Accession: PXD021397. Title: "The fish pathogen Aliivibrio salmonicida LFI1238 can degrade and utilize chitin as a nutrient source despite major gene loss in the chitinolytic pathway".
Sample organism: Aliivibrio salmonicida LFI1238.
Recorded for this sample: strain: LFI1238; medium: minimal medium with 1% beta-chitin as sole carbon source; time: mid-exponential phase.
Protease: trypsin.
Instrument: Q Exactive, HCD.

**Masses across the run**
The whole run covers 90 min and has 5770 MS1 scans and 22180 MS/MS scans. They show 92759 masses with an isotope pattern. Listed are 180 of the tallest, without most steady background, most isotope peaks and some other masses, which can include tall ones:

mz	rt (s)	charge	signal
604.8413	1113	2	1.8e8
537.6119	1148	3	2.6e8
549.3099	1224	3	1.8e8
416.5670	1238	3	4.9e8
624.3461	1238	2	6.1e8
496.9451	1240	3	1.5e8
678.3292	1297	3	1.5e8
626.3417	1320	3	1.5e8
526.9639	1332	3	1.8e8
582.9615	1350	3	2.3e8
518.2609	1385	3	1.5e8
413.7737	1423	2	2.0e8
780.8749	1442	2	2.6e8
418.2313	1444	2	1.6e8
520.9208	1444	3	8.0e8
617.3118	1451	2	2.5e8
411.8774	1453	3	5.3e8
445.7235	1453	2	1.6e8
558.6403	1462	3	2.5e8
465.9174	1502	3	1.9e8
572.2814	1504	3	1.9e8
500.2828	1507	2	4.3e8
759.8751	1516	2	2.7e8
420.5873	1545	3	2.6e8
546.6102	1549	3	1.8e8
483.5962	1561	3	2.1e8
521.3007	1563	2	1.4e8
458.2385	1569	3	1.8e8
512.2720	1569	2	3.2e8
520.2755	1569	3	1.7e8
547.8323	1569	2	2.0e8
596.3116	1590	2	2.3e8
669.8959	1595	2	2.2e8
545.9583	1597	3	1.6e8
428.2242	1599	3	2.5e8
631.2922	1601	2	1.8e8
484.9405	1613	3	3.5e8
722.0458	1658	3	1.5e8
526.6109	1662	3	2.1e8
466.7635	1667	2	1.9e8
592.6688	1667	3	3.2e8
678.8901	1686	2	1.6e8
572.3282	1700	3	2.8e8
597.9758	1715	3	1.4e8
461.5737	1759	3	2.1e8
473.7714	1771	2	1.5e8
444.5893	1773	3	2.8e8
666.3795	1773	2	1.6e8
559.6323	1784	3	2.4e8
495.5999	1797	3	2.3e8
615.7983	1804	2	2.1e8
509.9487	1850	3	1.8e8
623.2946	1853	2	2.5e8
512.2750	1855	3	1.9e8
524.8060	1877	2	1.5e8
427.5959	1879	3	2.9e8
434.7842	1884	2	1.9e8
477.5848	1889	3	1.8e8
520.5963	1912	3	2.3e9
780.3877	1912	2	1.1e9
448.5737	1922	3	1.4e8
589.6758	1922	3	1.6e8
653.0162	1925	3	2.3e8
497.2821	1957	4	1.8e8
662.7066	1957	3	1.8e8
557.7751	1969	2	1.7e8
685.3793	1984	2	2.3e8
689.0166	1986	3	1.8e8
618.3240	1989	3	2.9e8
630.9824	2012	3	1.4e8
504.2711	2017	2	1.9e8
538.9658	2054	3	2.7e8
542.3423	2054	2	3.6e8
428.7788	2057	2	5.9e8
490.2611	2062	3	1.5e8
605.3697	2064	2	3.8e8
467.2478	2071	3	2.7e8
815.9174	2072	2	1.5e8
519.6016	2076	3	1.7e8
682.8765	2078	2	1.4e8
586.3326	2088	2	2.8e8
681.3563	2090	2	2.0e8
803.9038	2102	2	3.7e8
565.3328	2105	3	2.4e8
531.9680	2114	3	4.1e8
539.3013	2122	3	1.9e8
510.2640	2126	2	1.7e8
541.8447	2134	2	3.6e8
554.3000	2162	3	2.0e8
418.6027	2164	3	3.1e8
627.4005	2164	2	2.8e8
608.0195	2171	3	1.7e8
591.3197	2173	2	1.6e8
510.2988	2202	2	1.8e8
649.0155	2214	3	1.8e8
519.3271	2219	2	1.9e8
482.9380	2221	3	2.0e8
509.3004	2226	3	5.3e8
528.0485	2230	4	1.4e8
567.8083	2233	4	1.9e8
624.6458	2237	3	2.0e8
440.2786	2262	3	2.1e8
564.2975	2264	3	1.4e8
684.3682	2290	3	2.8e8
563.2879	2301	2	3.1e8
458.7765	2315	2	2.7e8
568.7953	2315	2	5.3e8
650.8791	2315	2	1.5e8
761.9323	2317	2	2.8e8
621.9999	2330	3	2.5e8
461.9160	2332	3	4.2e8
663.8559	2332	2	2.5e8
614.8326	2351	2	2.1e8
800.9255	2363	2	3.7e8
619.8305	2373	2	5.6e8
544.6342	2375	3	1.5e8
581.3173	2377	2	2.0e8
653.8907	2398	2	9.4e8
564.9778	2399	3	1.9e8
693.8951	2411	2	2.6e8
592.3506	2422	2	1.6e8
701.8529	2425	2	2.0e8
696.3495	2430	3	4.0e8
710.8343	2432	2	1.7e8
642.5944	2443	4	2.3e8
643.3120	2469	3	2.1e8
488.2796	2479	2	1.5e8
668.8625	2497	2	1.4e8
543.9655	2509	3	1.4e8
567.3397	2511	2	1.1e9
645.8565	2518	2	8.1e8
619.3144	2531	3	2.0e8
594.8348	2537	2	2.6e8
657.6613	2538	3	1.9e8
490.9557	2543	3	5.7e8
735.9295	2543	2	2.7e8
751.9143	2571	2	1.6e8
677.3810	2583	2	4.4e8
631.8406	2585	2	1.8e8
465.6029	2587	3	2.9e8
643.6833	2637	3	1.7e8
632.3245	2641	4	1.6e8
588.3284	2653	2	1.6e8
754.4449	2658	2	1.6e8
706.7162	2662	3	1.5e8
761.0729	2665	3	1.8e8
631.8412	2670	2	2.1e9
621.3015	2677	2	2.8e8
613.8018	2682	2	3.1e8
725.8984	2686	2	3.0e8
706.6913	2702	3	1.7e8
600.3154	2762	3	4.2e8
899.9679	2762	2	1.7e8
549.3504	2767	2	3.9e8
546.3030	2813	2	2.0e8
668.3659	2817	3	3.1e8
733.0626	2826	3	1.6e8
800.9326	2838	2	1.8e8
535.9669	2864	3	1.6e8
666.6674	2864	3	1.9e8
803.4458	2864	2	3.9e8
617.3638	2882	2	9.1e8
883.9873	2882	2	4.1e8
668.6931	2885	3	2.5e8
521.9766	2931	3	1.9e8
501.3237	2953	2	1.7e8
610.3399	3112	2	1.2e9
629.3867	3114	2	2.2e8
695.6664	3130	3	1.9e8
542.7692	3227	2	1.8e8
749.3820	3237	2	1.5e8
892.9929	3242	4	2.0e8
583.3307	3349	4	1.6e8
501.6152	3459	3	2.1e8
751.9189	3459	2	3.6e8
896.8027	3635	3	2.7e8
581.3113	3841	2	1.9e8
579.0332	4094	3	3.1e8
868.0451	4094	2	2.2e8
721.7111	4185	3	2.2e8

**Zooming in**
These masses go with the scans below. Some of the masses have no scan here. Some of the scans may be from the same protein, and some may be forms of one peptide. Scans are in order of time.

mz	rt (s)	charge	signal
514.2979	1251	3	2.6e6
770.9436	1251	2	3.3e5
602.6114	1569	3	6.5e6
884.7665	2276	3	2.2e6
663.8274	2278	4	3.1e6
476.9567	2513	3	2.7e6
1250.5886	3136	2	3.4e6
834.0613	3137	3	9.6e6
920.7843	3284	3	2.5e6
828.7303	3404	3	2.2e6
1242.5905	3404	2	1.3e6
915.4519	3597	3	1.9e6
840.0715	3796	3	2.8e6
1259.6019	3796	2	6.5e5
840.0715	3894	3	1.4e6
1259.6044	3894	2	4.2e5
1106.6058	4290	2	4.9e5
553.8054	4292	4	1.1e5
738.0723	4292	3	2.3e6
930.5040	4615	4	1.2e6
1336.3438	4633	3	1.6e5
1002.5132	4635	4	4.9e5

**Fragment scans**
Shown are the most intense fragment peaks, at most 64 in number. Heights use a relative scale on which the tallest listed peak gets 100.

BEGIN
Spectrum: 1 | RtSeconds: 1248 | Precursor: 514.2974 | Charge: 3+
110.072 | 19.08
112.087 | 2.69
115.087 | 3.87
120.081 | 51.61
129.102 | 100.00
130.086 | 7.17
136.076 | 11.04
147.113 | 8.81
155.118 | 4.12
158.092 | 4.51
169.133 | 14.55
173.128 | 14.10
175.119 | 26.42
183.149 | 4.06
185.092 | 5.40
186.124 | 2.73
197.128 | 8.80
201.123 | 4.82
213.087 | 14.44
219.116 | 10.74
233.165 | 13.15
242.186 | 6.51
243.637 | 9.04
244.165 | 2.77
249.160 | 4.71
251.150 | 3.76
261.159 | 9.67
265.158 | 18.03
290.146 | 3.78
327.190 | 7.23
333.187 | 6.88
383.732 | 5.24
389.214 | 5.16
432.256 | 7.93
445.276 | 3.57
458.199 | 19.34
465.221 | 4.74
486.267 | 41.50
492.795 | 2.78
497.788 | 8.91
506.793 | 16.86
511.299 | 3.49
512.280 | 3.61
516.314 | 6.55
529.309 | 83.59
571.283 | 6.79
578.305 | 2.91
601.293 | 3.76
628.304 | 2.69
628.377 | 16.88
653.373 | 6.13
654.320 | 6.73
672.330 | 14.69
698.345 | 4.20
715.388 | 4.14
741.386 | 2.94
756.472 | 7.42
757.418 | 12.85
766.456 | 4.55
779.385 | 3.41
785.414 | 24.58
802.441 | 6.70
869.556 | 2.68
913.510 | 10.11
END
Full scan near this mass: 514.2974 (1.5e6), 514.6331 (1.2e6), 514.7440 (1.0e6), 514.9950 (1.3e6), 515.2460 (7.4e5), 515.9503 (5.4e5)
Possible sequences:
#1 RGEDITLKVPVGTR (confident)
Protein: GTPase Obg (obg, B6EL43)
Annotated peaks:
| m/z | ion |
|---|---|
| 112.087 | R-NH3 immonium |
| 158.092 | y1-NH3 |
| 175.119 | y1 |
| 265.158 | y5(2+) |
| 333.187 | y3 |
| 432.256 | y4 |
| 458.199 | b4 |
| 497.788 | b9-H2O(2+) |
| 506.793 | b9(2+) |
| 511.299 | y5-H2O |
| 512.280 | y5-NH3 |
| 529.309 | y5 |
| 571.283 | b5 |
| 628.377 | y6 |
| 654.320 | b6-H2O |
| 672.330 | b6 |
| 756.472 | y7 |
| 757.418 | a7 |
| 785.414 | b7 |
| 869.556 | y8 |
| 913.510 | b8 |

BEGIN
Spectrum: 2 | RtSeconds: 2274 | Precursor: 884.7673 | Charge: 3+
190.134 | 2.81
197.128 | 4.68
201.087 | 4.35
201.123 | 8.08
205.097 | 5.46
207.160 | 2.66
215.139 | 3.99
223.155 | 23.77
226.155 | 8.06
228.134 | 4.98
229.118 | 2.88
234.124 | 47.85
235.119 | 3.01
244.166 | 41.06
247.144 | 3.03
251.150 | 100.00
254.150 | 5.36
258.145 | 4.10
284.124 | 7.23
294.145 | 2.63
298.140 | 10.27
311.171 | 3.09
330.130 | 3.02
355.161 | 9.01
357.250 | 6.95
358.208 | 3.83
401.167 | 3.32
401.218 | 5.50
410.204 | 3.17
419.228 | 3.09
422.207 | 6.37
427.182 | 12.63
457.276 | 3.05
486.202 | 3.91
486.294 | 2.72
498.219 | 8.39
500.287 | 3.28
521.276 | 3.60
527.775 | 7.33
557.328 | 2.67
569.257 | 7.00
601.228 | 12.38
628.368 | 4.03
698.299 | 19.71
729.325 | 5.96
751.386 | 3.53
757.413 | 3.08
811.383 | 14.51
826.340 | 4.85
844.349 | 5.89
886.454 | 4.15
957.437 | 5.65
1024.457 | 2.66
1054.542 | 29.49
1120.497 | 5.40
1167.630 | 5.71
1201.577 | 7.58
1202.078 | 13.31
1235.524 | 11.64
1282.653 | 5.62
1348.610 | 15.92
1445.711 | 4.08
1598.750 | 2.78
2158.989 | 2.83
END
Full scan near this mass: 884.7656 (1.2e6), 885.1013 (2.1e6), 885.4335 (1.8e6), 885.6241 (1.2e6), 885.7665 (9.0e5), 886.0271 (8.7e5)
Possible sequences:
#1 IHPGEAMDKDLYDLPAEEAAEIPK (confident)
Protein: Glutamine synthetase (glnA, B6EGQ9)
Annotated peaks:
| m/z | ion |
|---|---|
| 201.087 | internal EA |
| 201.123 | internal DL-CO |
| 223.155 | a2 |
| 226.155 | y2-H2O |
| 229.118 | internal DL |
| 235.119 | internal HP |
| 244.166 | y2 |
| 251.150 | b2 |
| 284.124 | internal PGE |
| 298.140 | internal PAE |
| 330.130 | internal AEE |
| 355.161 | internal PGEA |
| 357.250 | y3 |
| 401.167 | internal AEEA |
| 427.182 | internal PAEE |
| 486.202 | internal PGEAM |
| 486.294 | y4 |
| 498.219 | internal PAEEA |
| 527.775 | y10(2+) |
| 557.328 | y5 |
| 569.257 | internal PAEEAA |
| 601.228 | internal PGEAMD |
| 628.368 | y6 |
| 757.413 | y7 |
| 886.454 | y8 |
| 1054.542 | y10 |
| 1167.630 | y11 |
| 1201.577 | y22(2+) |
| 1202.078 | y22(2+)+i |
| 1282.653 | y12 |
| 1445.711 | y13 |
| 1598.750 | b14 |

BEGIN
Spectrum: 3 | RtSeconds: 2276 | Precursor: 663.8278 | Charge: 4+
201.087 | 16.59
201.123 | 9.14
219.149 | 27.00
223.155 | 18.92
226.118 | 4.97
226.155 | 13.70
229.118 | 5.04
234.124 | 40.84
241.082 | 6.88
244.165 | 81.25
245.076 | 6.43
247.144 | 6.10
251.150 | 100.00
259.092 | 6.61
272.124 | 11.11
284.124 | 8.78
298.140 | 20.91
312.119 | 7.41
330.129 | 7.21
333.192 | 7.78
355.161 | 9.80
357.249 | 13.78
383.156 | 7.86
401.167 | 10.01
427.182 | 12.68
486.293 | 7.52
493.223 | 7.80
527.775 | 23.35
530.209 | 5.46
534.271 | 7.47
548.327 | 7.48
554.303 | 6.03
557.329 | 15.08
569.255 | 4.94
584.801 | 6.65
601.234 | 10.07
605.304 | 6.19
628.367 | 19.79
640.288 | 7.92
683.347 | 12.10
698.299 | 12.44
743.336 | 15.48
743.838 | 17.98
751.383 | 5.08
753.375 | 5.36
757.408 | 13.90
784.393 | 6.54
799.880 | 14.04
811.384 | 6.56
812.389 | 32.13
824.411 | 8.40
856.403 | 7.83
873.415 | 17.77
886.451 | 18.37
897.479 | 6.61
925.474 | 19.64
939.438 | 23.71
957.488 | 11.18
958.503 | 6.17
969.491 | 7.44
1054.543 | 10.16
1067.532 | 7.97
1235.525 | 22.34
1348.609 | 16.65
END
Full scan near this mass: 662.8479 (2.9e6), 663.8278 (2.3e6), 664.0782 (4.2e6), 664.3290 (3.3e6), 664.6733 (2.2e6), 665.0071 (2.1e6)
The same neutral mass as scan 2, in a different charge state and at about the same time. Recurring here: scan 2's y3, y4, y5, y6, y7, y8, y10 and y10(2+).
Possible sequences:
#1 IHPGEAMDKDLYDLPAEEAAEIPK (confident)
Protein: Glutamine synthetase (glnA, B6EGQ9)
Annotated peaks:
| m/z | ion |
|---|---|
| 201.087 | internal EA |
| 201.123 | internal DL-CO |
| 223.155 | a2 |
| 226.155 | y2-H2O |
| 229.118 | internal DL |
| 241.082 | internal EE-H2O |
| 244.165 | y2 |
| 251.150 | b2 |
| 259.092 | internal EE |
| 272.124 | internal EAA |
| 284.124 | internal PGE |
| 298.140 | internal PAE |
| 312.119 | internal AEE-H2O |
| 330.129 | internal AEE |
| 355.161 | internal PGEA |
| 357.249 | y3 |
| 401.167 | internal AEEA |
| 427.182 | internal PAEE |
| 486.293 | y4 |
| 527.775 | y10(2+) |
| 534.271 | b5 |
| 557.329 | y5 |
| 569.255 | internal PAEEAA |
| 605.304 | b6 |
| 628.367 | y6 |
| 743.336 | b13(2+) |
| 743.838 | b13(2+)+i |
| 757.408 | y7 |
| 799.880 | b14(2+) |
| 886.451 | y8 |
| 939.438 | b17-H2O(2+) |
| 957.488 | y9 |
| 1054.543 | y10 |
Likely also present: RQPTAEELKDALFC(+57.02)WK (3+), giving y2 333.192, y3 493.223, b5 554.303, y4 640.288, b6 683.347, y5 753.375, b7 812.389, y6 824.411, b8 925.474, y8 1067.532

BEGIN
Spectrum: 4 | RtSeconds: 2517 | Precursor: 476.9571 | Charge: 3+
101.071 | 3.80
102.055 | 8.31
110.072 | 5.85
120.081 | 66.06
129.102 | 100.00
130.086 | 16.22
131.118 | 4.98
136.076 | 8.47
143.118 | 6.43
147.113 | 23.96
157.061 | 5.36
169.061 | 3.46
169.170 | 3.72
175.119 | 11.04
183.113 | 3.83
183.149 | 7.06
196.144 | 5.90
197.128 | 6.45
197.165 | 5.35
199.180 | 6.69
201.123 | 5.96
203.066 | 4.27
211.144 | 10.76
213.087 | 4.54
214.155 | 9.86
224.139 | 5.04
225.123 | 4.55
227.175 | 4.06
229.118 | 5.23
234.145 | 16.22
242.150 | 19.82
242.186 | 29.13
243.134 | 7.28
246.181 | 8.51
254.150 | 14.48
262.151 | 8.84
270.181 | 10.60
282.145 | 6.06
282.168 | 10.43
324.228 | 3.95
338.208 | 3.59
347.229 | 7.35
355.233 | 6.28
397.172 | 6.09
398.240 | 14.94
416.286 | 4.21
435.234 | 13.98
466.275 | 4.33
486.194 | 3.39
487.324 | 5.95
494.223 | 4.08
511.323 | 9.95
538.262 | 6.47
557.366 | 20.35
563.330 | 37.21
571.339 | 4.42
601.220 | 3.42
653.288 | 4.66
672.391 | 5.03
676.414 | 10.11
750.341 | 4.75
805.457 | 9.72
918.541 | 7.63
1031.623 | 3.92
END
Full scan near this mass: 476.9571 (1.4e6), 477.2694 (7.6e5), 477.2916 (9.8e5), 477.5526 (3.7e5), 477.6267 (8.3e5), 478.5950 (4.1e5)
Possible sequences:
#1 VAGKPRWLLFNK (doubtful)
#2 ILDRLDVQKTVK via the M+1 peak (doubtful)
Protein: GTPase Obg (obg, B6EL43), if the peptide is right
Annotated peaks (top candidate):
| m/z | ion |
|---|---|
| 120.081 | F immonium |
| 129.102 | y1-H2O |
| 130.086 | y1-NH3 |
| 143.118 | a2 |
| 147.113 | y1 |
| 398.240 | b7(2+) |
| 511.323 | b9(2+) |

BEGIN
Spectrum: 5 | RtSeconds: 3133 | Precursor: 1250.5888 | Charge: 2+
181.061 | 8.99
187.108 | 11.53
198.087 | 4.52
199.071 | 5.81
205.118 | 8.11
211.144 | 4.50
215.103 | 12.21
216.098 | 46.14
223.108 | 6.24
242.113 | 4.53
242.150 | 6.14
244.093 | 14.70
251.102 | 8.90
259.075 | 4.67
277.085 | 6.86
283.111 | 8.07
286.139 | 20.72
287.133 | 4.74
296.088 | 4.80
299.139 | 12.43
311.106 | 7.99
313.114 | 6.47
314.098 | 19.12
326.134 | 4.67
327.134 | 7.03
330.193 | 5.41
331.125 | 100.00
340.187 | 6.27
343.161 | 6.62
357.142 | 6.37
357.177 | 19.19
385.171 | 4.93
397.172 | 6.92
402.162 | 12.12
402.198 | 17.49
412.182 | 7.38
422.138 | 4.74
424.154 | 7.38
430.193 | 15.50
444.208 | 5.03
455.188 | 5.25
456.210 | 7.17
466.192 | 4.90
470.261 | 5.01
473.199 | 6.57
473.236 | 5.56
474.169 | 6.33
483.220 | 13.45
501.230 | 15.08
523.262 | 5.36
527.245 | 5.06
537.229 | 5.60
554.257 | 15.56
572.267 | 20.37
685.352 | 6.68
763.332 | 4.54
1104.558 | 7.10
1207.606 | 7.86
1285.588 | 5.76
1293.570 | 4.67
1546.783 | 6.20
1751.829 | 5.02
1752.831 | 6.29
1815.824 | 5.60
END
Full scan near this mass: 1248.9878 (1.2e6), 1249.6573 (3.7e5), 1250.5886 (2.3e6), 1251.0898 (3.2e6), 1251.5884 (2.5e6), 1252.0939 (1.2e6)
Possible sequences:
#1 SQDVAAINTAVHPLEFEM(+15.99)YYSV (fairly confident)
Protein: Glutamine synthetase (glnA, B6EGQ9)
Annotated peaks:
| m/z | ion |
|---|---|
| 187.108 | y2-H2O |
| 198.087 | b2-H2O |
| 199.071 | b2-NH3 |
| 205.118 | y2 |
| 211.144 | internal PL |
| 215.103 | internal DV |
| 216.098 | b2 |
| 223.108 | internal YS-CO |
| 242.150 | internal VAA |
| 244.093 | internal QD |
| 251.102 | internal YS |
| 259.075 | internal EM(+15.99)-H2O |
| 277.085 | internal EM(+15.99) |
| 283.111 | internal M(+15.99)Y-CO |
| 286.139 | internal DVA |
| 287.133 | internal NTA |
| 299.139 | internal YY-CO |
| 311.106 | internal M(+15.99)Y |
| 313.114 | b3-H2O |
| 314.098 | b3-NH3 |
| 327.134 | internal YY |
| 331.125 | b3 |
| 340.187 | internal PLE |
| 343.161 | internal QDV |
| 357.177 | internal DVAA |
| 402.198 | a4 |
| 412.182 | b4-H2O |
| 424.154 | internal FEM(+15.99) |
| 430.193 | b4 |
| 473.236 | a5 |
| 474.169 | internal M(+15.99)YY |
| 483.220 | b5-H2O |
| 501.230 | b5 |
| 554.257 | b6-H2O |
| 572.267 | b6 |
| 685.352 | b7 |
| 763.332 | internal PLEFEM(+15.99) |
| 1207.606 | b12 |
| 1293.570 | y10 |
| 1546.783 | b15 |
| 1751.829 | y15-CH4SO |
| 1752.831 | y15-CH4SO+i |
| 1815.824 | y15 |

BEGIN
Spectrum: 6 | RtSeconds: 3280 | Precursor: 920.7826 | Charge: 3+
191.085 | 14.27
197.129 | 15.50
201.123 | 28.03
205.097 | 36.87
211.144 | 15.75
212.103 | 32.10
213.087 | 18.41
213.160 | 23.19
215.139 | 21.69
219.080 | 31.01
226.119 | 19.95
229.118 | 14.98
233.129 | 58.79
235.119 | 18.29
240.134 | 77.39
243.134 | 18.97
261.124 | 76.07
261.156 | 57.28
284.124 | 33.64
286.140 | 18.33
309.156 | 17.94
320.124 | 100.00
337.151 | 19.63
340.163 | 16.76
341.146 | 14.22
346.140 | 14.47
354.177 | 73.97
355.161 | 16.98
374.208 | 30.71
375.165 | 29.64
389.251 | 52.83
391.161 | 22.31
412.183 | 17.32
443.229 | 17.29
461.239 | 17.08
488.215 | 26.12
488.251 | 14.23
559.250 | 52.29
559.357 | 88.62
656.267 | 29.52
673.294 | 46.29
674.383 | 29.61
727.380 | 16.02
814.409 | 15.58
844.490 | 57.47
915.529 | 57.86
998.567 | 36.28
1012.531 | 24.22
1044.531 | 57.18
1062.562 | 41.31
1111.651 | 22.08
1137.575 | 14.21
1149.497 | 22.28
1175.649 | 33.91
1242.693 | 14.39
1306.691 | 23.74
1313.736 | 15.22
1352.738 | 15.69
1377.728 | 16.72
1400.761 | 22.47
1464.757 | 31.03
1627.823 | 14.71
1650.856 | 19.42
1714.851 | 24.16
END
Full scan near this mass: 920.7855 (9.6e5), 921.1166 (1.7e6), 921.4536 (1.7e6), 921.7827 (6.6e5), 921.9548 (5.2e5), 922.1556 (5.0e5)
Possible sequences:
#1 FGDPAANPYLSYSAMLM(+15.99)AGLDGIKNK (confident)
Protein: Glutamine synthetase (glnA, B6EGQ9)
Annotated peaks:
| m/z | ion |
|---|---|
| 191.085 | internal M(+15.99)A-CO |
| 201.123 | internal LS |
| 205.097 | b2 |
| 212.103 | internal NP |
| 213.087 | internal DP |
| 219.080 | internal M(+15.99)A |
| 229.118 | internal LD |
| 233.129 | internal PY-CO |
| 240.134 | internal PAA |
| 261.124 | internal PY |
| 261.156 | y2 |
| 284.124 | internal DPA |
| 286.140 | internal GLD |
| 320.124 | b3 |
| 341.146 | internal GDPA |
| 354.177 | internal PAAN |
| 355.161 | internal DPAA |
| 374.208 | internal PYL |
| 375.165 | internal NPY |
| 389.251 | y3 |
| 461.239 | internal PYLS |
| 488.215 | b5 |
| 488.251 | internal NPYL |
| 559.250 | b6 |
| 559.357 | y5 |
| 656.267 | b7-NH3 |
| 673.294 | b7 |
| 674.383 | y6 |
| 814.409 | y15(2+) |
| 844.490 | y8 |
| 915.529 | y9 |
| 998.567 | y10-CH4SO |
| 1012.531 | y19-CH4SO(2+) |
| 1044.531 | y19(2+) |
| 1062.562 | y10 |
| 1111.651 | y11-CH4SO |
| 1175.649 | y11 |
| 1242.693 | y12-CH4SO |
| 1306.691 | y12 |
| 1377.728 | y13 |
| 1400.761 | y14-CH4SO |
| 1464.757 | y14 |
| 1627.823 | y15 |
| 1650.856 | y16-CH4SO |
| 1714.851 | y16 |

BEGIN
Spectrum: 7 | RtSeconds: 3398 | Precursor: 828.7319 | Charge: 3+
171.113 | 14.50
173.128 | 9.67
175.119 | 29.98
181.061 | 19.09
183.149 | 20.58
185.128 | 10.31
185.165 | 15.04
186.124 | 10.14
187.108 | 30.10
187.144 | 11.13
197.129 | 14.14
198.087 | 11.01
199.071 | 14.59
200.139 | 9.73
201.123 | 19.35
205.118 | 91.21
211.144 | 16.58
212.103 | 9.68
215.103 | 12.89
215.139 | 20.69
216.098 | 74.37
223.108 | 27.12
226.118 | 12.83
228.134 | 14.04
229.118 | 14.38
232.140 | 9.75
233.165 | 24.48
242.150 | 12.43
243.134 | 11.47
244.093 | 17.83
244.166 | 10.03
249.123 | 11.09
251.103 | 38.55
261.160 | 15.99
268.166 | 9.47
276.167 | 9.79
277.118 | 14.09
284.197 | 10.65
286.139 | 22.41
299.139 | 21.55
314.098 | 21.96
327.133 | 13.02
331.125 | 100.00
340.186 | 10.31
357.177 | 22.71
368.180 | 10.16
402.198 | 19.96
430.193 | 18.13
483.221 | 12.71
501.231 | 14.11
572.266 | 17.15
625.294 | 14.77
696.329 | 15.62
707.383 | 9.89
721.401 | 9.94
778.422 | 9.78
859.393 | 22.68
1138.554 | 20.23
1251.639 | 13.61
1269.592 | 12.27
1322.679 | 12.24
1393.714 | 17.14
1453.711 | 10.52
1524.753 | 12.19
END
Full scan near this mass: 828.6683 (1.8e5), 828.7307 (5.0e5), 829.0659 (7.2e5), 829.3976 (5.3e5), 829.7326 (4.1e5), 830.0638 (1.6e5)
Compared with scan 5, the neutral mass is about 15.99 Da lighter. Recurring here: that scan's b2, b3, b4, b5, b6 and y2.
Possible sequences:
#1 SQDVAAINTAVHPLEFEMYYSV (fairly confident)
Protein: Glutamine synthetase (glnA, B6EGQ9)
Annotated peaks:
| m/z | ion |
|---|---|
| 187.108 | y2-H2O |
| 198.087 | b2-H2O |
| 199.071 | b2-NH3 |
| 205.118 | y2 |
| 216.098 | b2 |
| 242.150 | internal VAA |
| 286.139 | internal DVA |
| 314.098 | b3-NH3 |
| 331.125 | b3 |
| 340.186 | internal PLE |
| 357.177 | internal DVAA |
| 368.180 | y3 |
| 402.198 | a4 |
| 430.193 | b4 |
| 483.221 | b5-H2O |
| 501.231 | b5 |
| 572.266 | b6 |

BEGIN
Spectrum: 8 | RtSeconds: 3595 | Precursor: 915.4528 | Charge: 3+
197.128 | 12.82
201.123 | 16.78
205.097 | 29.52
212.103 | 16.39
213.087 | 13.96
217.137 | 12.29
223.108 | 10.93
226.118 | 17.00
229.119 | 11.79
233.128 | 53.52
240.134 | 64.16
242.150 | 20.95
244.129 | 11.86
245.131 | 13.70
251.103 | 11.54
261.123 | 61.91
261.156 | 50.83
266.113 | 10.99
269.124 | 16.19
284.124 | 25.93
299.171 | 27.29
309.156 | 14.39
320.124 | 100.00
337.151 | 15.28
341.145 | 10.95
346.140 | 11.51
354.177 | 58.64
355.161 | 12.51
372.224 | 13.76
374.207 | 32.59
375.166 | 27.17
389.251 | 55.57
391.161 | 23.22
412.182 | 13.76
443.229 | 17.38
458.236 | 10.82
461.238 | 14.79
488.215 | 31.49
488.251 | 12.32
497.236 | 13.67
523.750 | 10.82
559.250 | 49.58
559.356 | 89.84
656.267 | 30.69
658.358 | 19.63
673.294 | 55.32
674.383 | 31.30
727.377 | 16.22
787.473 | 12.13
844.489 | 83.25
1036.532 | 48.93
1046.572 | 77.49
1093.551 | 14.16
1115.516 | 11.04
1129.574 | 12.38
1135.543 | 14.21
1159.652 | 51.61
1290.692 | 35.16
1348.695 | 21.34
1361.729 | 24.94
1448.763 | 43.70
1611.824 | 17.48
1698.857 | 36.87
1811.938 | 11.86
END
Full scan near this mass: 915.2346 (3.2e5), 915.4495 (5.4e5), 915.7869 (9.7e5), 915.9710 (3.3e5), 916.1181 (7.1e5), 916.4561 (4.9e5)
Against scan 6, the neutral mass is about 15.99 Da lighter. The peaks in common include that scan's b5, b6, b7, y2, y3, y5, y6 and y8. Shifted by that mass: that scan's y10 to 1046.572, y11 to 1159.652, y12 to 1290.692, y13 to 1361.729, y14 to 1448.763.
Possible sequences:
#1 FGDPAANPYLSYSAMLMAGLDGIKNK (confident)
Protein: Glutamine synthetase (glnA, B6EGQ9)
Annotated peaks:
| m/z | ion |
|---|---|
| 201.123 | internal LS |
| 205.097 | b2 |
| 212.103 | internal NP |
| 213.087 | internal DP |
| 217.137 | internal ML-CO |
| 223.108 | internal SY-CO |
| 229.119 | internal LD |
| 233.128 | internal PY-CO |
| 240.134 | internal PAA |
| 242.150 | internal AGL |
| 244.129 | y2-NH3 |
| 245.131 | internal ML |
| 251.103 | internal SY |
| 261.123 | internal PY |
| 261.156 | y2 |
| 284.124 | internal DPA |
| 320.124 | b3 |
| 341.145 | internal GDPA |
| 354.177 | internal PAAN |
| 355.161 | internal DPAA |
| 372.224 | y3-NH3 |
| 374.207 | internal PYL |
| 375.166 | internal NPY |
| 389.251 | y3 |
| 461.238 | internal PYLS |
| 488.215 | b5 |
| 488.251 | internal NPYL |
| 559.250 | b6 |
| 559.356 | y5 |
| 656.267 | b7-NH3 |
| 673.294 | b7 |
| 674.383 | y6 |
| 787.473 | y7 |
| 844.489 | y8 |
| 1036.532 | y19(2+) |
| 1046.572 | y10 |
| 1093.551 | y20(2+) |
| 1115.516 | b11-H2O |
| 1159.652 | y11 |
| 1290.692 | y12 |
| 1361.729 | y13 |
| 1448.763 | y14 |
| 1611.824 | y15 |
| 1698.857 | y16 |
| 1811.938 | y17 |

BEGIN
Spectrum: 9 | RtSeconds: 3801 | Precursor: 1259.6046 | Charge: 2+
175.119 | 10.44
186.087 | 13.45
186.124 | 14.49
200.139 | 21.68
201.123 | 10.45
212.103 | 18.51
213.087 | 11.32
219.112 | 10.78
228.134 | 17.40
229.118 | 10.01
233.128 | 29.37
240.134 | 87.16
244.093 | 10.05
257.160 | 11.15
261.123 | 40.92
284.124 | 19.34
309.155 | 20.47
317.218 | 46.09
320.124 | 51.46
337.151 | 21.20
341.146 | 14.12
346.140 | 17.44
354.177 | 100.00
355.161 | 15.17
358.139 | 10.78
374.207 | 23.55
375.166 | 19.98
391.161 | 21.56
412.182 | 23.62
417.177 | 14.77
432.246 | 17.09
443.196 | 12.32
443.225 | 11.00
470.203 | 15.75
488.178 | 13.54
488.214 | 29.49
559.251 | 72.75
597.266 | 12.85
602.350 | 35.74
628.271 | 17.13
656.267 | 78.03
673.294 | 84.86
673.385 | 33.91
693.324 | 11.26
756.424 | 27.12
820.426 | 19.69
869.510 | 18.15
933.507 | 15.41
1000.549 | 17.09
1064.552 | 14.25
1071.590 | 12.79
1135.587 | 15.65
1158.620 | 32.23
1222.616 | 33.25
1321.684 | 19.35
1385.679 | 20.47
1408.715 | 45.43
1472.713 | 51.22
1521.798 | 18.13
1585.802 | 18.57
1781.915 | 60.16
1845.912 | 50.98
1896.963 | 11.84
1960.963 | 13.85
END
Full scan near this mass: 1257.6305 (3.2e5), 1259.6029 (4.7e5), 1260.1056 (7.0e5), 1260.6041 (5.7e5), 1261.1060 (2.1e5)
Relative to scan 6, the neutral mass is about 242.13 Da lighter. Recurring here: that scan's b3, b5, b6 and b7. Moved by the same mass: scan 6's y5 to 317.218 (y3 here), y6 to 432.246 (y4 here), y8 to 602.350 (y6 here), y9 to 673.385 (y7 here), y10 to 820.426 (y8 here).
Possible sequences:
#1 FGDPAANPYLSYSAMLM(+15.99)AGLDGIK (confident)
Protein: Glutamine synthetase (glnA, B6EGQ9)
Annotated peaks:
| m/z | ion |
|---|---|
| 186.087 | internal AN |
| 201.123 | internal LS |
| 212.103 | internal NP |
| 213.087 | internal DP |
| 229.118 | internal LD |
| 233.128 | internal PY-CO |
| 240.134 | internal PAA |
| 261.123 | internal PY |
| 284.124 | internal DPA |
| 317.218 | y3 |
| 320.124 | b3 |
| 341.146 | internal GDPA |
| 354.177 | internal PAAN |
| 355.161 | internal DPAA |
| 374.207 | internal PYL |
| 375.166 | internal NPY |
| 417.177 | b4 |
| 432.246 | y4 |
| 470.203 | b5-H2O |
| 488.214 | b5 |
| 559.251 | b6 |
| 602.350 | y6 |
| 656.267 | b7-NH3 |
| 673.294 | b7 |
| 673.385 | y7 |
| 756.424 | y8-CH4SO |
| 820.426 | y8 |
| 869.510 | y9-CH4SO |
| 933.507 | y9 |
| 1000.549 | y10-CH4SO |
| 1064.552 | y10 |
| 1071.590 | y11-CH4SO |
| 1135.587 | y11 |
| 1158.620 | y12-CH4SO |
| 1222.616 | y12 |
| 1321.684 | y13-CH4SO |
| 1385.679 | y13 |
| 1408.715 | y14-CH4SO |
| 1472.713 | y14 |
| 1521.798 | y15-CH4SO |
| 1585.802 | y15 |
| 1781.915 | y17-CH4SO |
| 1845.912 | y17 |

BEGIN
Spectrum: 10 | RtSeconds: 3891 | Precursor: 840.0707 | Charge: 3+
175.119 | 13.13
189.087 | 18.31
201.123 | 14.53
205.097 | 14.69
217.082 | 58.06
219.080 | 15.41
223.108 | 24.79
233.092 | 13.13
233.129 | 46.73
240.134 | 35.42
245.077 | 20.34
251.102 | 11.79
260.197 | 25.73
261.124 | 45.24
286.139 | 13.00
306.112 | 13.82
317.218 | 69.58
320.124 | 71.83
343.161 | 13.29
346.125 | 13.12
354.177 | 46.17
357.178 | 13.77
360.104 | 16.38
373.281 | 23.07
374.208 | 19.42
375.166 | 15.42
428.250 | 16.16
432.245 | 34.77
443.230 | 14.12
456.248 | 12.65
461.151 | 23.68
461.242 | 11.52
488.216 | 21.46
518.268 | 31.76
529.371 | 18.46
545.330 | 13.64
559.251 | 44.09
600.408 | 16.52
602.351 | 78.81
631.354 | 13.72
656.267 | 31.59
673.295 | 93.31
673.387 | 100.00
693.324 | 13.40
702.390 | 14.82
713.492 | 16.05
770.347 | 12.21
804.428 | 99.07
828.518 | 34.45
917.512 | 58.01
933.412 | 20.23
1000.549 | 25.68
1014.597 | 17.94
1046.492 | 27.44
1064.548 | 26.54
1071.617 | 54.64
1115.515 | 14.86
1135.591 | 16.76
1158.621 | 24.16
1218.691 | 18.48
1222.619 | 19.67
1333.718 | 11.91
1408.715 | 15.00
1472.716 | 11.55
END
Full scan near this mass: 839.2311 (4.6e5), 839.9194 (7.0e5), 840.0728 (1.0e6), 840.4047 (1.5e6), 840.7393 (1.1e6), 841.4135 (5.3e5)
The same neutral mass as scan 9, at another charge. A modification may sit on another residue here, which would move the fragments between the two sites. Recurring here: that scan's y3, y4, y6, y7, y10, y11, y12 and y14.
Possible sequences:
#1 FGDPAANPYLSYSAM(+15.99)LMAGLDGIK (confident)
Protein: Glutamine synthetase (glnA, B6EGQ9)
Annotated peaks:
| m/z | ion |
|---|---|
| 201.123 | internal LS |
| 205.097 | b2 |
| 219.080 | internal AM(+15.99) |
| 223.108 | internal SY-CO |
| 233.092 | internal SY-H2O |
| 233.129 | internal PY-CO |
| 240.134 | internal PAA |
| 251.102 | internal SY |
| 260.197 | y2 |
| 261.124 | internal PY |
| 286.139 | internal GLD |
| 306.112 | internal SAM(+15.99) |
| 317.218 | y3 |
| 320.124 | b3 |
| 343.161 | internal GLDG |
| 354.177 | internal PAAN |
| 357.178 | internal AGLD |
| 374.208 | internal PYL |
| 375.166 | internal NPY |
| 432.245 | y4 |
| 461.242 | internal PYLS |
| 488.216 | b5 |
| 545.330 | y5 |
| 559.251 | b6 |
| 602.351 | y6 |
| 656.267 | b7-NH3 |
| 673.295 | b7 |
| 673.387 | y7 |
| 770.347 | b8 |
| 804.428 | y8 |
| 917.512 | y9 |
| 933.412 | b9 |
| 1000.549 | y10-CH4SO |
| 1046.492 | b10 |
| 1064.548 | y10 |
| 1115.515 | b11-H2O |
| 1135.591 | y11 |
| 1158.621 | y12-CH4SO |
| 1222.619 | y12 |
| 1408.715 | y14-CH4SO |
| 1472.716 | y14 |
Likely also present: TDEDFGWDLAGVILK (2+), giving b2 217.082, b3 346.125, y3 373.281, b4 461.151, y5 529.371, y6 600.408, y7 713.492, y8 828.518, y9 1014.597, y10 1071.617, y11 1218.691, y12 1333.718

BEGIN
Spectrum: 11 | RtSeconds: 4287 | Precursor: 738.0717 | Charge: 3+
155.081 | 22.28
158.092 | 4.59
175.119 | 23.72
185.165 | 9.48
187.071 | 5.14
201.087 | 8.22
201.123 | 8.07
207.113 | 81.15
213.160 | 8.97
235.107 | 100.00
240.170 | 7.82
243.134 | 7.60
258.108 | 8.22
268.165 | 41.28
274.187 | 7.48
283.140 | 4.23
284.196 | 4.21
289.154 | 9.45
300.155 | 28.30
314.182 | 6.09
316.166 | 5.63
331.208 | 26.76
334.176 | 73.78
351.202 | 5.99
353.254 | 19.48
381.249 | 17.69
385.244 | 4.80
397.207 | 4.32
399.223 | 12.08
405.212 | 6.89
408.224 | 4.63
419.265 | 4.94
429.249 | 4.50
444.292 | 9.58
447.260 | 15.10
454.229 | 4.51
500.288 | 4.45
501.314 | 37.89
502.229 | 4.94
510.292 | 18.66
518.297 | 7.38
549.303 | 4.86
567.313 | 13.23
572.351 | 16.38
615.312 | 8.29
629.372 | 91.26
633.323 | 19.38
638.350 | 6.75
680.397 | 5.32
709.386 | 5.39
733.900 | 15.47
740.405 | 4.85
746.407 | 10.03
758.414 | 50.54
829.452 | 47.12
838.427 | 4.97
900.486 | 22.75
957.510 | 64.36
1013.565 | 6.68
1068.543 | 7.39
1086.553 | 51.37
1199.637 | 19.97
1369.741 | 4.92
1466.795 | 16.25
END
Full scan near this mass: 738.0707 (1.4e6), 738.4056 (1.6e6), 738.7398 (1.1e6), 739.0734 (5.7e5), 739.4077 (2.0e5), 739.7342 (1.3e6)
Possible sequences:
#1 SFVIADIPGLIEGAAEGAGLGVR (confident)
Protein: GTPase Obg (obg, B6EL43)
Annotated peaks:
| m/z | ion |
|---|---|
| 155.081 | internal PG |
| 158.092 | y1-NH3 |
| 175.119 | y1 |
| 185.165 | internal VI-CO |
| 187.071 | internal AD |
| 201.087 | internal AE |
| 207.113 | a2 |
| 213.160 | internal VI |
| 235.107 | b2 |
| 243.134 | internal IE |
| 258.108 | internal EGA |
| 268.165 | internal IPG |
| 274.187 | y2 |
| 284.196 | internal VIA |
| 300.155 | internal IAD |
| 314.182 | y3-NH3 |
| 316.166 | b3-H2O |
| 331.208 | y3 |
| 334.176 | b3 |
| 381.249 | internal IPGL |
| 397.207 | internal ADIP |
| 399.223 | internal VIAD |
| 419.265 | a4 |
| 429.249 | b4-H2O |
| 444.292 | y4 |
| 447.260 | b4 |
| 500.288 | b5-H2O |
| 501.314 | y5 |
| 510.292 | internal PGLIE |
| 518.297 | b5 |
| 567.313 | internal PGLIEG |
| 572.351 | y6 |
| 615.312 | b6-H2O |
| 629.372 | y7 |
| 633.323 | b6 |
| 733.900 | y16(2+) |
| 740.405 | y8-H2O |
| 746.407 | b7 |
| 758.414 | y8 |
| 829.452 | y9 |
| 900.486 | b9 |
| 957.510 | y11 |
| 1013.565 | b10 |
| 1068.543 | y12-H2O |
| 1086.553 | y12 |
| 1199.637 | y13 |
| 1369.741 | y15 |
| 1466.795 | y16 |

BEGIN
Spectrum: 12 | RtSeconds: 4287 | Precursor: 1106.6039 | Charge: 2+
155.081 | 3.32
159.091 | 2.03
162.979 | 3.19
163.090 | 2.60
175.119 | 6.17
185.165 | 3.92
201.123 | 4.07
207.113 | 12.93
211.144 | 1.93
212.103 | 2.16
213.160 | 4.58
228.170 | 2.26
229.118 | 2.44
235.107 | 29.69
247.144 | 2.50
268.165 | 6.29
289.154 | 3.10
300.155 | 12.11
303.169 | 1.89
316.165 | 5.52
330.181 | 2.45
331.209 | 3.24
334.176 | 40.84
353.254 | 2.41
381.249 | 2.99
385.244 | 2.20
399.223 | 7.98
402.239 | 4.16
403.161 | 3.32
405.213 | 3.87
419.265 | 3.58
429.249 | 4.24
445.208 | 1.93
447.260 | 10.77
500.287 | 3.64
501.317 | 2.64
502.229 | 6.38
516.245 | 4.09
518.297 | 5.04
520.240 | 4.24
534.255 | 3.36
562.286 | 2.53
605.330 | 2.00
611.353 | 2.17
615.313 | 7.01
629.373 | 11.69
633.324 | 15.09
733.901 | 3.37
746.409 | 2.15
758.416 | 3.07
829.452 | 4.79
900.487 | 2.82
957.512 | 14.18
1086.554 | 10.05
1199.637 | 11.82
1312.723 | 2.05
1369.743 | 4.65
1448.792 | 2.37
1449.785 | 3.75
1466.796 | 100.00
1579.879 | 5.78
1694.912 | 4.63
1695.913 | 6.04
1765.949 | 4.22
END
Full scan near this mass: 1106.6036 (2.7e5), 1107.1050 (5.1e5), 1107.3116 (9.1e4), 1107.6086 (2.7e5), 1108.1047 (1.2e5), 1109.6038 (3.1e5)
The same neutral mass as scan 11, at another charge and at about the same time. Shared peaks include scan 11's y8, y9, y11, y12, y13, y15, y16 and y16(2+).
Possible sequences:
#1 SFVIADIPGLIEGAAEGAGLGVR (confident)
Protein: GTPase Obg (obg, B6EL43)
Annotated peaks:
| m/z | ion |
|---|---|
| 155.081 | internal PG |
| 175.119 | y1 |
| 185.165 | internal VI-CO |
| 201.123 | internal DI-CO |
| 207.113 | a2 |
| 211.144 | internal IP |
| 213.160 | internal VI |
| 229.118 | internal DI |
| 235.107 | b2 |
| 247.144 | internal FV |
| 268.165 | internal IPG |
| 300.155 | internal IAD |
| 316.165 | b3-H2O |
| 331.209 | y3 |
| 334.176 | b3 |
| 381.249 | internal IPGL |
| 399.223 | internal VIAD |
| 419.265 | a4 |
| 429.249 | b4-H2O |
| 447.260 | b4 |
| 500.287 | b5-H2O |
| 501.317 | y5 |
| 518.297 | b5 |
| 605.330 | a6 |
| 615.313 | b6-H2O |
| 629.373 | y7 |
| 633.324 | b6 |
| 733.901 | y16(2+) |
| 746.409 | b7 |
| 758.416 | y8 |
| 829.452 | y9 |
| 900.487 | b9 |
| 957.512 | y11 |
| 1086.554 | y12 |
| 1199.637 | y13 |
| 1312.723 | b13 |
| 1369.743 | y15 |
| 1448.792 | y16-H2O |
| 1449.785 | y16-H2O+i |
| 1466.796 | y16 |
| 1579.879 | y17 |
| 1694.912 | y18 |
| 1695.913 | y18+i |
| 1765.949 | y19 |

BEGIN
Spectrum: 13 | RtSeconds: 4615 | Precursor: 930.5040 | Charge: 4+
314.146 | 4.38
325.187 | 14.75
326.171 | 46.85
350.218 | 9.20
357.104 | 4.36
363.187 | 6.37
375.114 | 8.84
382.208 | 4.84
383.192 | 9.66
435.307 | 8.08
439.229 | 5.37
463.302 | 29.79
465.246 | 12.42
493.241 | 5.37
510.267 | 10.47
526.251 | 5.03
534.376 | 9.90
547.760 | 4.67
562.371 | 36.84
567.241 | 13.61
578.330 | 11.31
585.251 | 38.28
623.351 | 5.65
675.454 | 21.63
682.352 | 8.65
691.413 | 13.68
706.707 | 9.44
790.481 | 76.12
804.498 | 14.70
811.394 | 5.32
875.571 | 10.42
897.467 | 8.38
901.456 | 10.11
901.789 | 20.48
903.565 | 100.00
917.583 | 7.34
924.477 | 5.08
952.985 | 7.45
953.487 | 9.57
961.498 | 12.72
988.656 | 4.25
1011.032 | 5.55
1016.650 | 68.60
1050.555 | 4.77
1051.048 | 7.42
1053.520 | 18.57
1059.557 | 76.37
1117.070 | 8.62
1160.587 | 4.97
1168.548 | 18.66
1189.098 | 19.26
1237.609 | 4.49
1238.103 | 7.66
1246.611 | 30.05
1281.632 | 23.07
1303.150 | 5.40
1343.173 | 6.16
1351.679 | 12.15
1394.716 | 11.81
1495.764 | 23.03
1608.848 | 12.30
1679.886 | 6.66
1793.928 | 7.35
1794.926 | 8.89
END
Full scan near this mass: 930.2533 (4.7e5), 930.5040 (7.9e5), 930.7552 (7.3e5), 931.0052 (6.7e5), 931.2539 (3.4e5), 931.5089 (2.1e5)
Possible sequences:
#1 VLLHVIDILPIDGSDPVQNALTIIDELERYSEK via the M+1 peak (confident)
Protein: GTPase Obg (obg, B6EL43)
Annotated peaks:
| m/z | ion |
|---|---|
| 314.146 | internal QNA |
| 325.187 | internal PVQ |
| 326.171 | internal PID |
| 350.218 | internal LHV |
| 363.187 | y3 |
| 375.114 | internal DGSD |
| 383.192 | internal PIDG |
| 435.307 | a4 |
| 439.229 | internal PVQN |
| 463.302 | b4 |
| 465.246 | internal HVID |
| 510.267 | internal PVQNA |
| 526.251 | y4 |
| 534.376 | a5 |
| 562.371 | b5 |
| 585.251 | internal PIDGSD |
| 623.351 | internal PVQNAL |
| 675.454 | b6 |
| 682.352 | y5 |
| 706.707 | y18(3+) |
| 790.481 | b7 |
| 811.394 | y6 |
| 875.571 | a8 |
| 897.467 | y15(2+) |
| 901.456 | y24(3+) |
| 901.789 | y24(3+)+i |
| 903.565 | b8 |
| 924.477 | y7 |
| 952.985 | y16-NH3(2+) |
| 953.487 | y16-NH3(2+)+i |
| 961.498 | y16(2+) |
| 988.656 | a9 |
| 1011.032 | y17(2+) |
| 1016.650 | b9 |
| 1050.555 | y18-H2O(2+) |
| 1051.048 | y18-NH3(2+) |
| 1053.520 | y8 |
| 1059.557 | y18(2+) |
| 1117.070 | y19(2+) |
| 1160.587 | y20(2+) |
| 1168.548 | y9 |
| 1189.098 | y21(2+) |
| 1237.609 | y22-H2O(2+) |
| 1238.103 | y22-NH3(2+) |
| 1246.611 | y22(2+) |
| 1281.632 | y10 |
| 1303.150 | y23(2+) |
| 1343.173 | y24-NH3(2+) |
| 1351.679 | y24(2+) |
| 1394.716 | y11 |
| 1495.764 | y12 |
| 1608.848 | y13 |
| 1679.886 | y14 |
| 1793.928 | y15 |
| 1794.926 | y15+i |

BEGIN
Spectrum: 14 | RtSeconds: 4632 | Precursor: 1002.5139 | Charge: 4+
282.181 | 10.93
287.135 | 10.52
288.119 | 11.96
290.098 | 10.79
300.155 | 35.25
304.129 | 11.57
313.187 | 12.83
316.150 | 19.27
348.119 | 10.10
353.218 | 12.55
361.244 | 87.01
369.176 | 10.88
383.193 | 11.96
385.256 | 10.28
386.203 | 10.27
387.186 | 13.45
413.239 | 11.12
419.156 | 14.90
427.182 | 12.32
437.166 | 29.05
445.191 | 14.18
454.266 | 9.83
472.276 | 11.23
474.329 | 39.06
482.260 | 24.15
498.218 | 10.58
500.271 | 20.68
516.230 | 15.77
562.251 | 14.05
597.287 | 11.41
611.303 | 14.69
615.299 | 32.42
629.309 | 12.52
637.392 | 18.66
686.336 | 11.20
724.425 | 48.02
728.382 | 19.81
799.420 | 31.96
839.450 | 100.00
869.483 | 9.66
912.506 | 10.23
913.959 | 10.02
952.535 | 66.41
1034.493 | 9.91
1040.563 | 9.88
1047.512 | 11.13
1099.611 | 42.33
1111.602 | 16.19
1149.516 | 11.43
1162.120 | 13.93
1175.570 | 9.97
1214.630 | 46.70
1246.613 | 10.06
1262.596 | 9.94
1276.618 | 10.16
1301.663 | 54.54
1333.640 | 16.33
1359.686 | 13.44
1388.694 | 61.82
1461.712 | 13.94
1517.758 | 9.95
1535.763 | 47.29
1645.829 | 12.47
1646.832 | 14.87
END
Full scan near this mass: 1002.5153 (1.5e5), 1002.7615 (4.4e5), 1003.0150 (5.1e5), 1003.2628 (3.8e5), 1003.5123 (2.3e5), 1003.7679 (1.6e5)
Possible sequences:
#1 VAESLDIALQALDSDREFLTAGGVFSSDFIDSYITLK (confident)
Protein: Glutamine synthetase (glnA, B6EGQ9)
Annotated peaks:
| m/z | ion |
|---|---|
| 287.135 | internal TAGG |
| 288.119 | internal AES |
| 290.098 | internal SSD |
| 300.155 | b3 |
| 313.187 | internal ALQ |
| 316.150 | internal SLD |
| 361.244 | y3 |
| 369.176 | b4-H2O |
| 387.186 | b4 |
| 413.239 | internal LDIA |
| 437.166 | internal FSSD |
| 445.191 | internal ESLD |
| 472.276 | a5 |
| 474.329 | y4 |
| 482.260 | b5-H2O |
| 500.271 | b5 |
| 597.287 | b6-H2O |
| 615.299 | b6 |
| 637.392 | y5 |
| 686.336 | y12-NH3(2+) |
| 724.425 | y6 |
| 728.382 | b7 |
| 799.420 | b8 |
| 839.450 | y7 |
| 912.506 | b9 |
| 913.959 | b17(2+) |
| 952.535 | y8 |
| 1040.563 | b10 |
| 1099.611 | y9 |
| 1111.602 | b11 |
| 1214.630 | y10 |
| 1301.663 | y11 |
| 1388.694 | y12 |
| 1517.758 | y13-H2O |
| 1535.763 | y13 |

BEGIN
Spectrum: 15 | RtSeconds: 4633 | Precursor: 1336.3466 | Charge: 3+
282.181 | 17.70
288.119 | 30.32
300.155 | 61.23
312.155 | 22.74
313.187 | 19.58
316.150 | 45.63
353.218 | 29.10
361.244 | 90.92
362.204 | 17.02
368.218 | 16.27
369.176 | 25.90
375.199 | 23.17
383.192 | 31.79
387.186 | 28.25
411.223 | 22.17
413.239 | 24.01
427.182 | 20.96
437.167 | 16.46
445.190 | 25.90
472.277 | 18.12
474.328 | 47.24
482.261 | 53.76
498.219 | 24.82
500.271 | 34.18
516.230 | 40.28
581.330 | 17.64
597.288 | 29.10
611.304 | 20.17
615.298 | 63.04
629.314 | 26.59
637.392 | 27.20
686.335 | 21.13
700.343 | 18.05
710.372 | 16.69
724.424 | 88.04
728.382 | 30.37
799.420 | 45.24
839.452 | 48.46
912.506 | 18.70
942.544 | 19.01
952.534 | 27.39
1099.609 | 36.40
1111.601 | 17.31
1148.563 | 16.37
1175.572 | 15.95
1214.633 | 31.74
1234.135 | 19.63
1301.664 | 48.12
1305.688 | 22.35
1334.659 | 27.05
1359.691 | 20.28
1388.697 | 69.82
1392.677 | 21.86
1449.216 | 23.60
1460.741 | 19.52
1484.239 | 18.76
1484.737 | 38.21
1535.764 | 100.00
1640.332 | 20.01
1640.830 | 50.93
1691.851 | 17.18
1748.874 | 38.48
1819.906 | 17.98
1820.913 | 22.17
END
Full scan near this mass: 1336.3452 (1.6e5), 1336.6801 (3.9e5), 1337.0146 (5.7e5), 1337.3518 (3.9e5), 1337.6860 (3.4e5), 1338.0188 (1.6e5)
The same neutral mass as scan 14, at another charge and at about the same time. The peaks in common include scan 14's y6, y7, y8, y9, y10, y11, y12 and y13.
Possible sequences:
#1 VAESLDIALQALDSDREFLTAGGVFSSDFIDSYITLK (confident)
Protein: Glutamine synthetase (glnA, B6EGQ9)
Annotated peaks:
| m/z | ion |
|---|---|
| 288.119 | internal AES |
| 300.155 | b3 |
| 313.187 | internal ALQ |
| 316.150 | internal SLD |
| 361.244 | y3 |
| 369.176 | b4-H2O |
| 387.186 | b4 |
| 411.223 | y7-H2O(2+) |
| 413.239 | internal LDIA |
| 437.167 | internal FSSD |
| 445.190 | internal ESLD |
| 472.277 | a5 |
| 474.328 | y4 |
| 482.261 | b5-H2O |
| 500.271 | b5 |
| 597.288 | b6-H2O |
| 615.298 | b6 |
| 637.392 | y5 |
| 686.335 | y12-NH3(2+) |
| 710.372 | b7-H2O |
| 724.424 | y6 |
| 728.382 | b7 |
| 799.420 | b8 |
| 839.452 | y7 |
| 912.506 | b9 |
| 952.534 | y8 |
| 1099.609 | y9 |
| 1111.601 | b11 |
| 1214.633 | y10 |
| 1301.664 | y11 |
| 1334.659 | y24(2+) |
| 1388.697 | y12 |
| 1484.239 | y27(2+) |
| 1484.737 | y27(2+)+i |
| 1535.764 | y13 |
| 1640.332 | y30(2+) |
| 1640.830 | y30(2+)+i |
| 1691.851 | y15 |
| 1748.874 | y16 |
| 1819.906 | y17 |
| 1820.913 | y17+i |

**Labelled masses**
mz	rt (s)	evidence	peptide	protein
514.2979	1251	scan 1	RGEDITLKVPVGTR	obg
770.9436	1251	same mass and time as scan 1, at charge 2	RGEDITLKVPVGTR	obg
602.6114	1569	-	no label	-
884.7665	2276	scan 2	IHPGEAMDKDLYDLPAEEAAEIPK	glnA
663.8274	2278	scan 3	IHPGEAMDKDLYDLPAEEAAEIPK	glnA
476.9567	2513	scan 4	VAGKPRWLLFNK (only a guess)	obg, if the peptide is right
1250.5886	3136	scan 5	SQDVAAINTAVHPLEFEM(+15.99)YYSV	glnA
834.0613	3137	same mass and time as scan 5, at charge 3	SQDVAAINTAVHPLEFEM(+15.99)YYSV	glnA
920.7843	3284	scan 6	FGDPAANPYLSYSAMLM(+15.99)AGLDGIKNK	glnA
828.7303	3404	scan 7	SQDVAAINTAVHPLEFEMYYSV	glnA
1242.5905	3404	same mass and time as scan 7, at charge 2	SQDVAAINTAVHPLEFEMYYSV	glnA
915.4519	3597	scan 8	FGDPAANPYLSYSAMLMAGLDGIKNK	glnA
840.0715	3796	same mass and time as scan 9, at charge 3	FGDPAANPYLSYSAMLM(+15.99)AGLDGIK	glnA
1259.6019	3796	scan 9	FGDPAANPYLSYSAMLM(+15.99)AGLDGIK	glnA
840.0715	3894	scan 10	FGDPAANPYLSYSAM(+15.99)LMAGLDGIK	glnA
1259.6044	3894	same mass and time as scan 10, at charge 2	FGDPAANPYLSYSAM(+15.99)LMAGLDGIK	glnA
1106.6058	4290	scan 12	SFVIADIPGLIEGAAEGAGLGVR	obg
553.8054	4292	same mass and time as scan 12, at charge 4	SFVIADIPGLIEGAAEGAGLGVR	obg
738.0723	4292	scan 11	SFVIADIPGLIEGAAEGAGLGVR	obg
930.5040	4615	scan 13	VLLHVIDILPIDGSDPVQNALTIIDELERYSEK via the M+1 peak	obg
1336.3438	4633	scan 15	VAESLDIALQALDSDREFLTAGGVFSSDFIDSYITLK	glnA
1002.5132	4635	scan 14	VAESLDIALQALDSDREFLTAGGVFSSDFIDSYITLK	glnA

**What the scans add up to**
- Scans 1, 11, 12 and 13: 3 peptides of GTPase Obg (obg, B6EL43). These scans cover residues 82-95, 208-230 and 240-272 of its 392 residues. Scan 4 may belong here too.
- Scans 2, 3, 5, 6, 7, 8, 9, 10, 14 and 15: 5 peptides of Glutamine synthetase (glnA, B6EGQ9). These scans cover residues 361-469 of its 469 residues.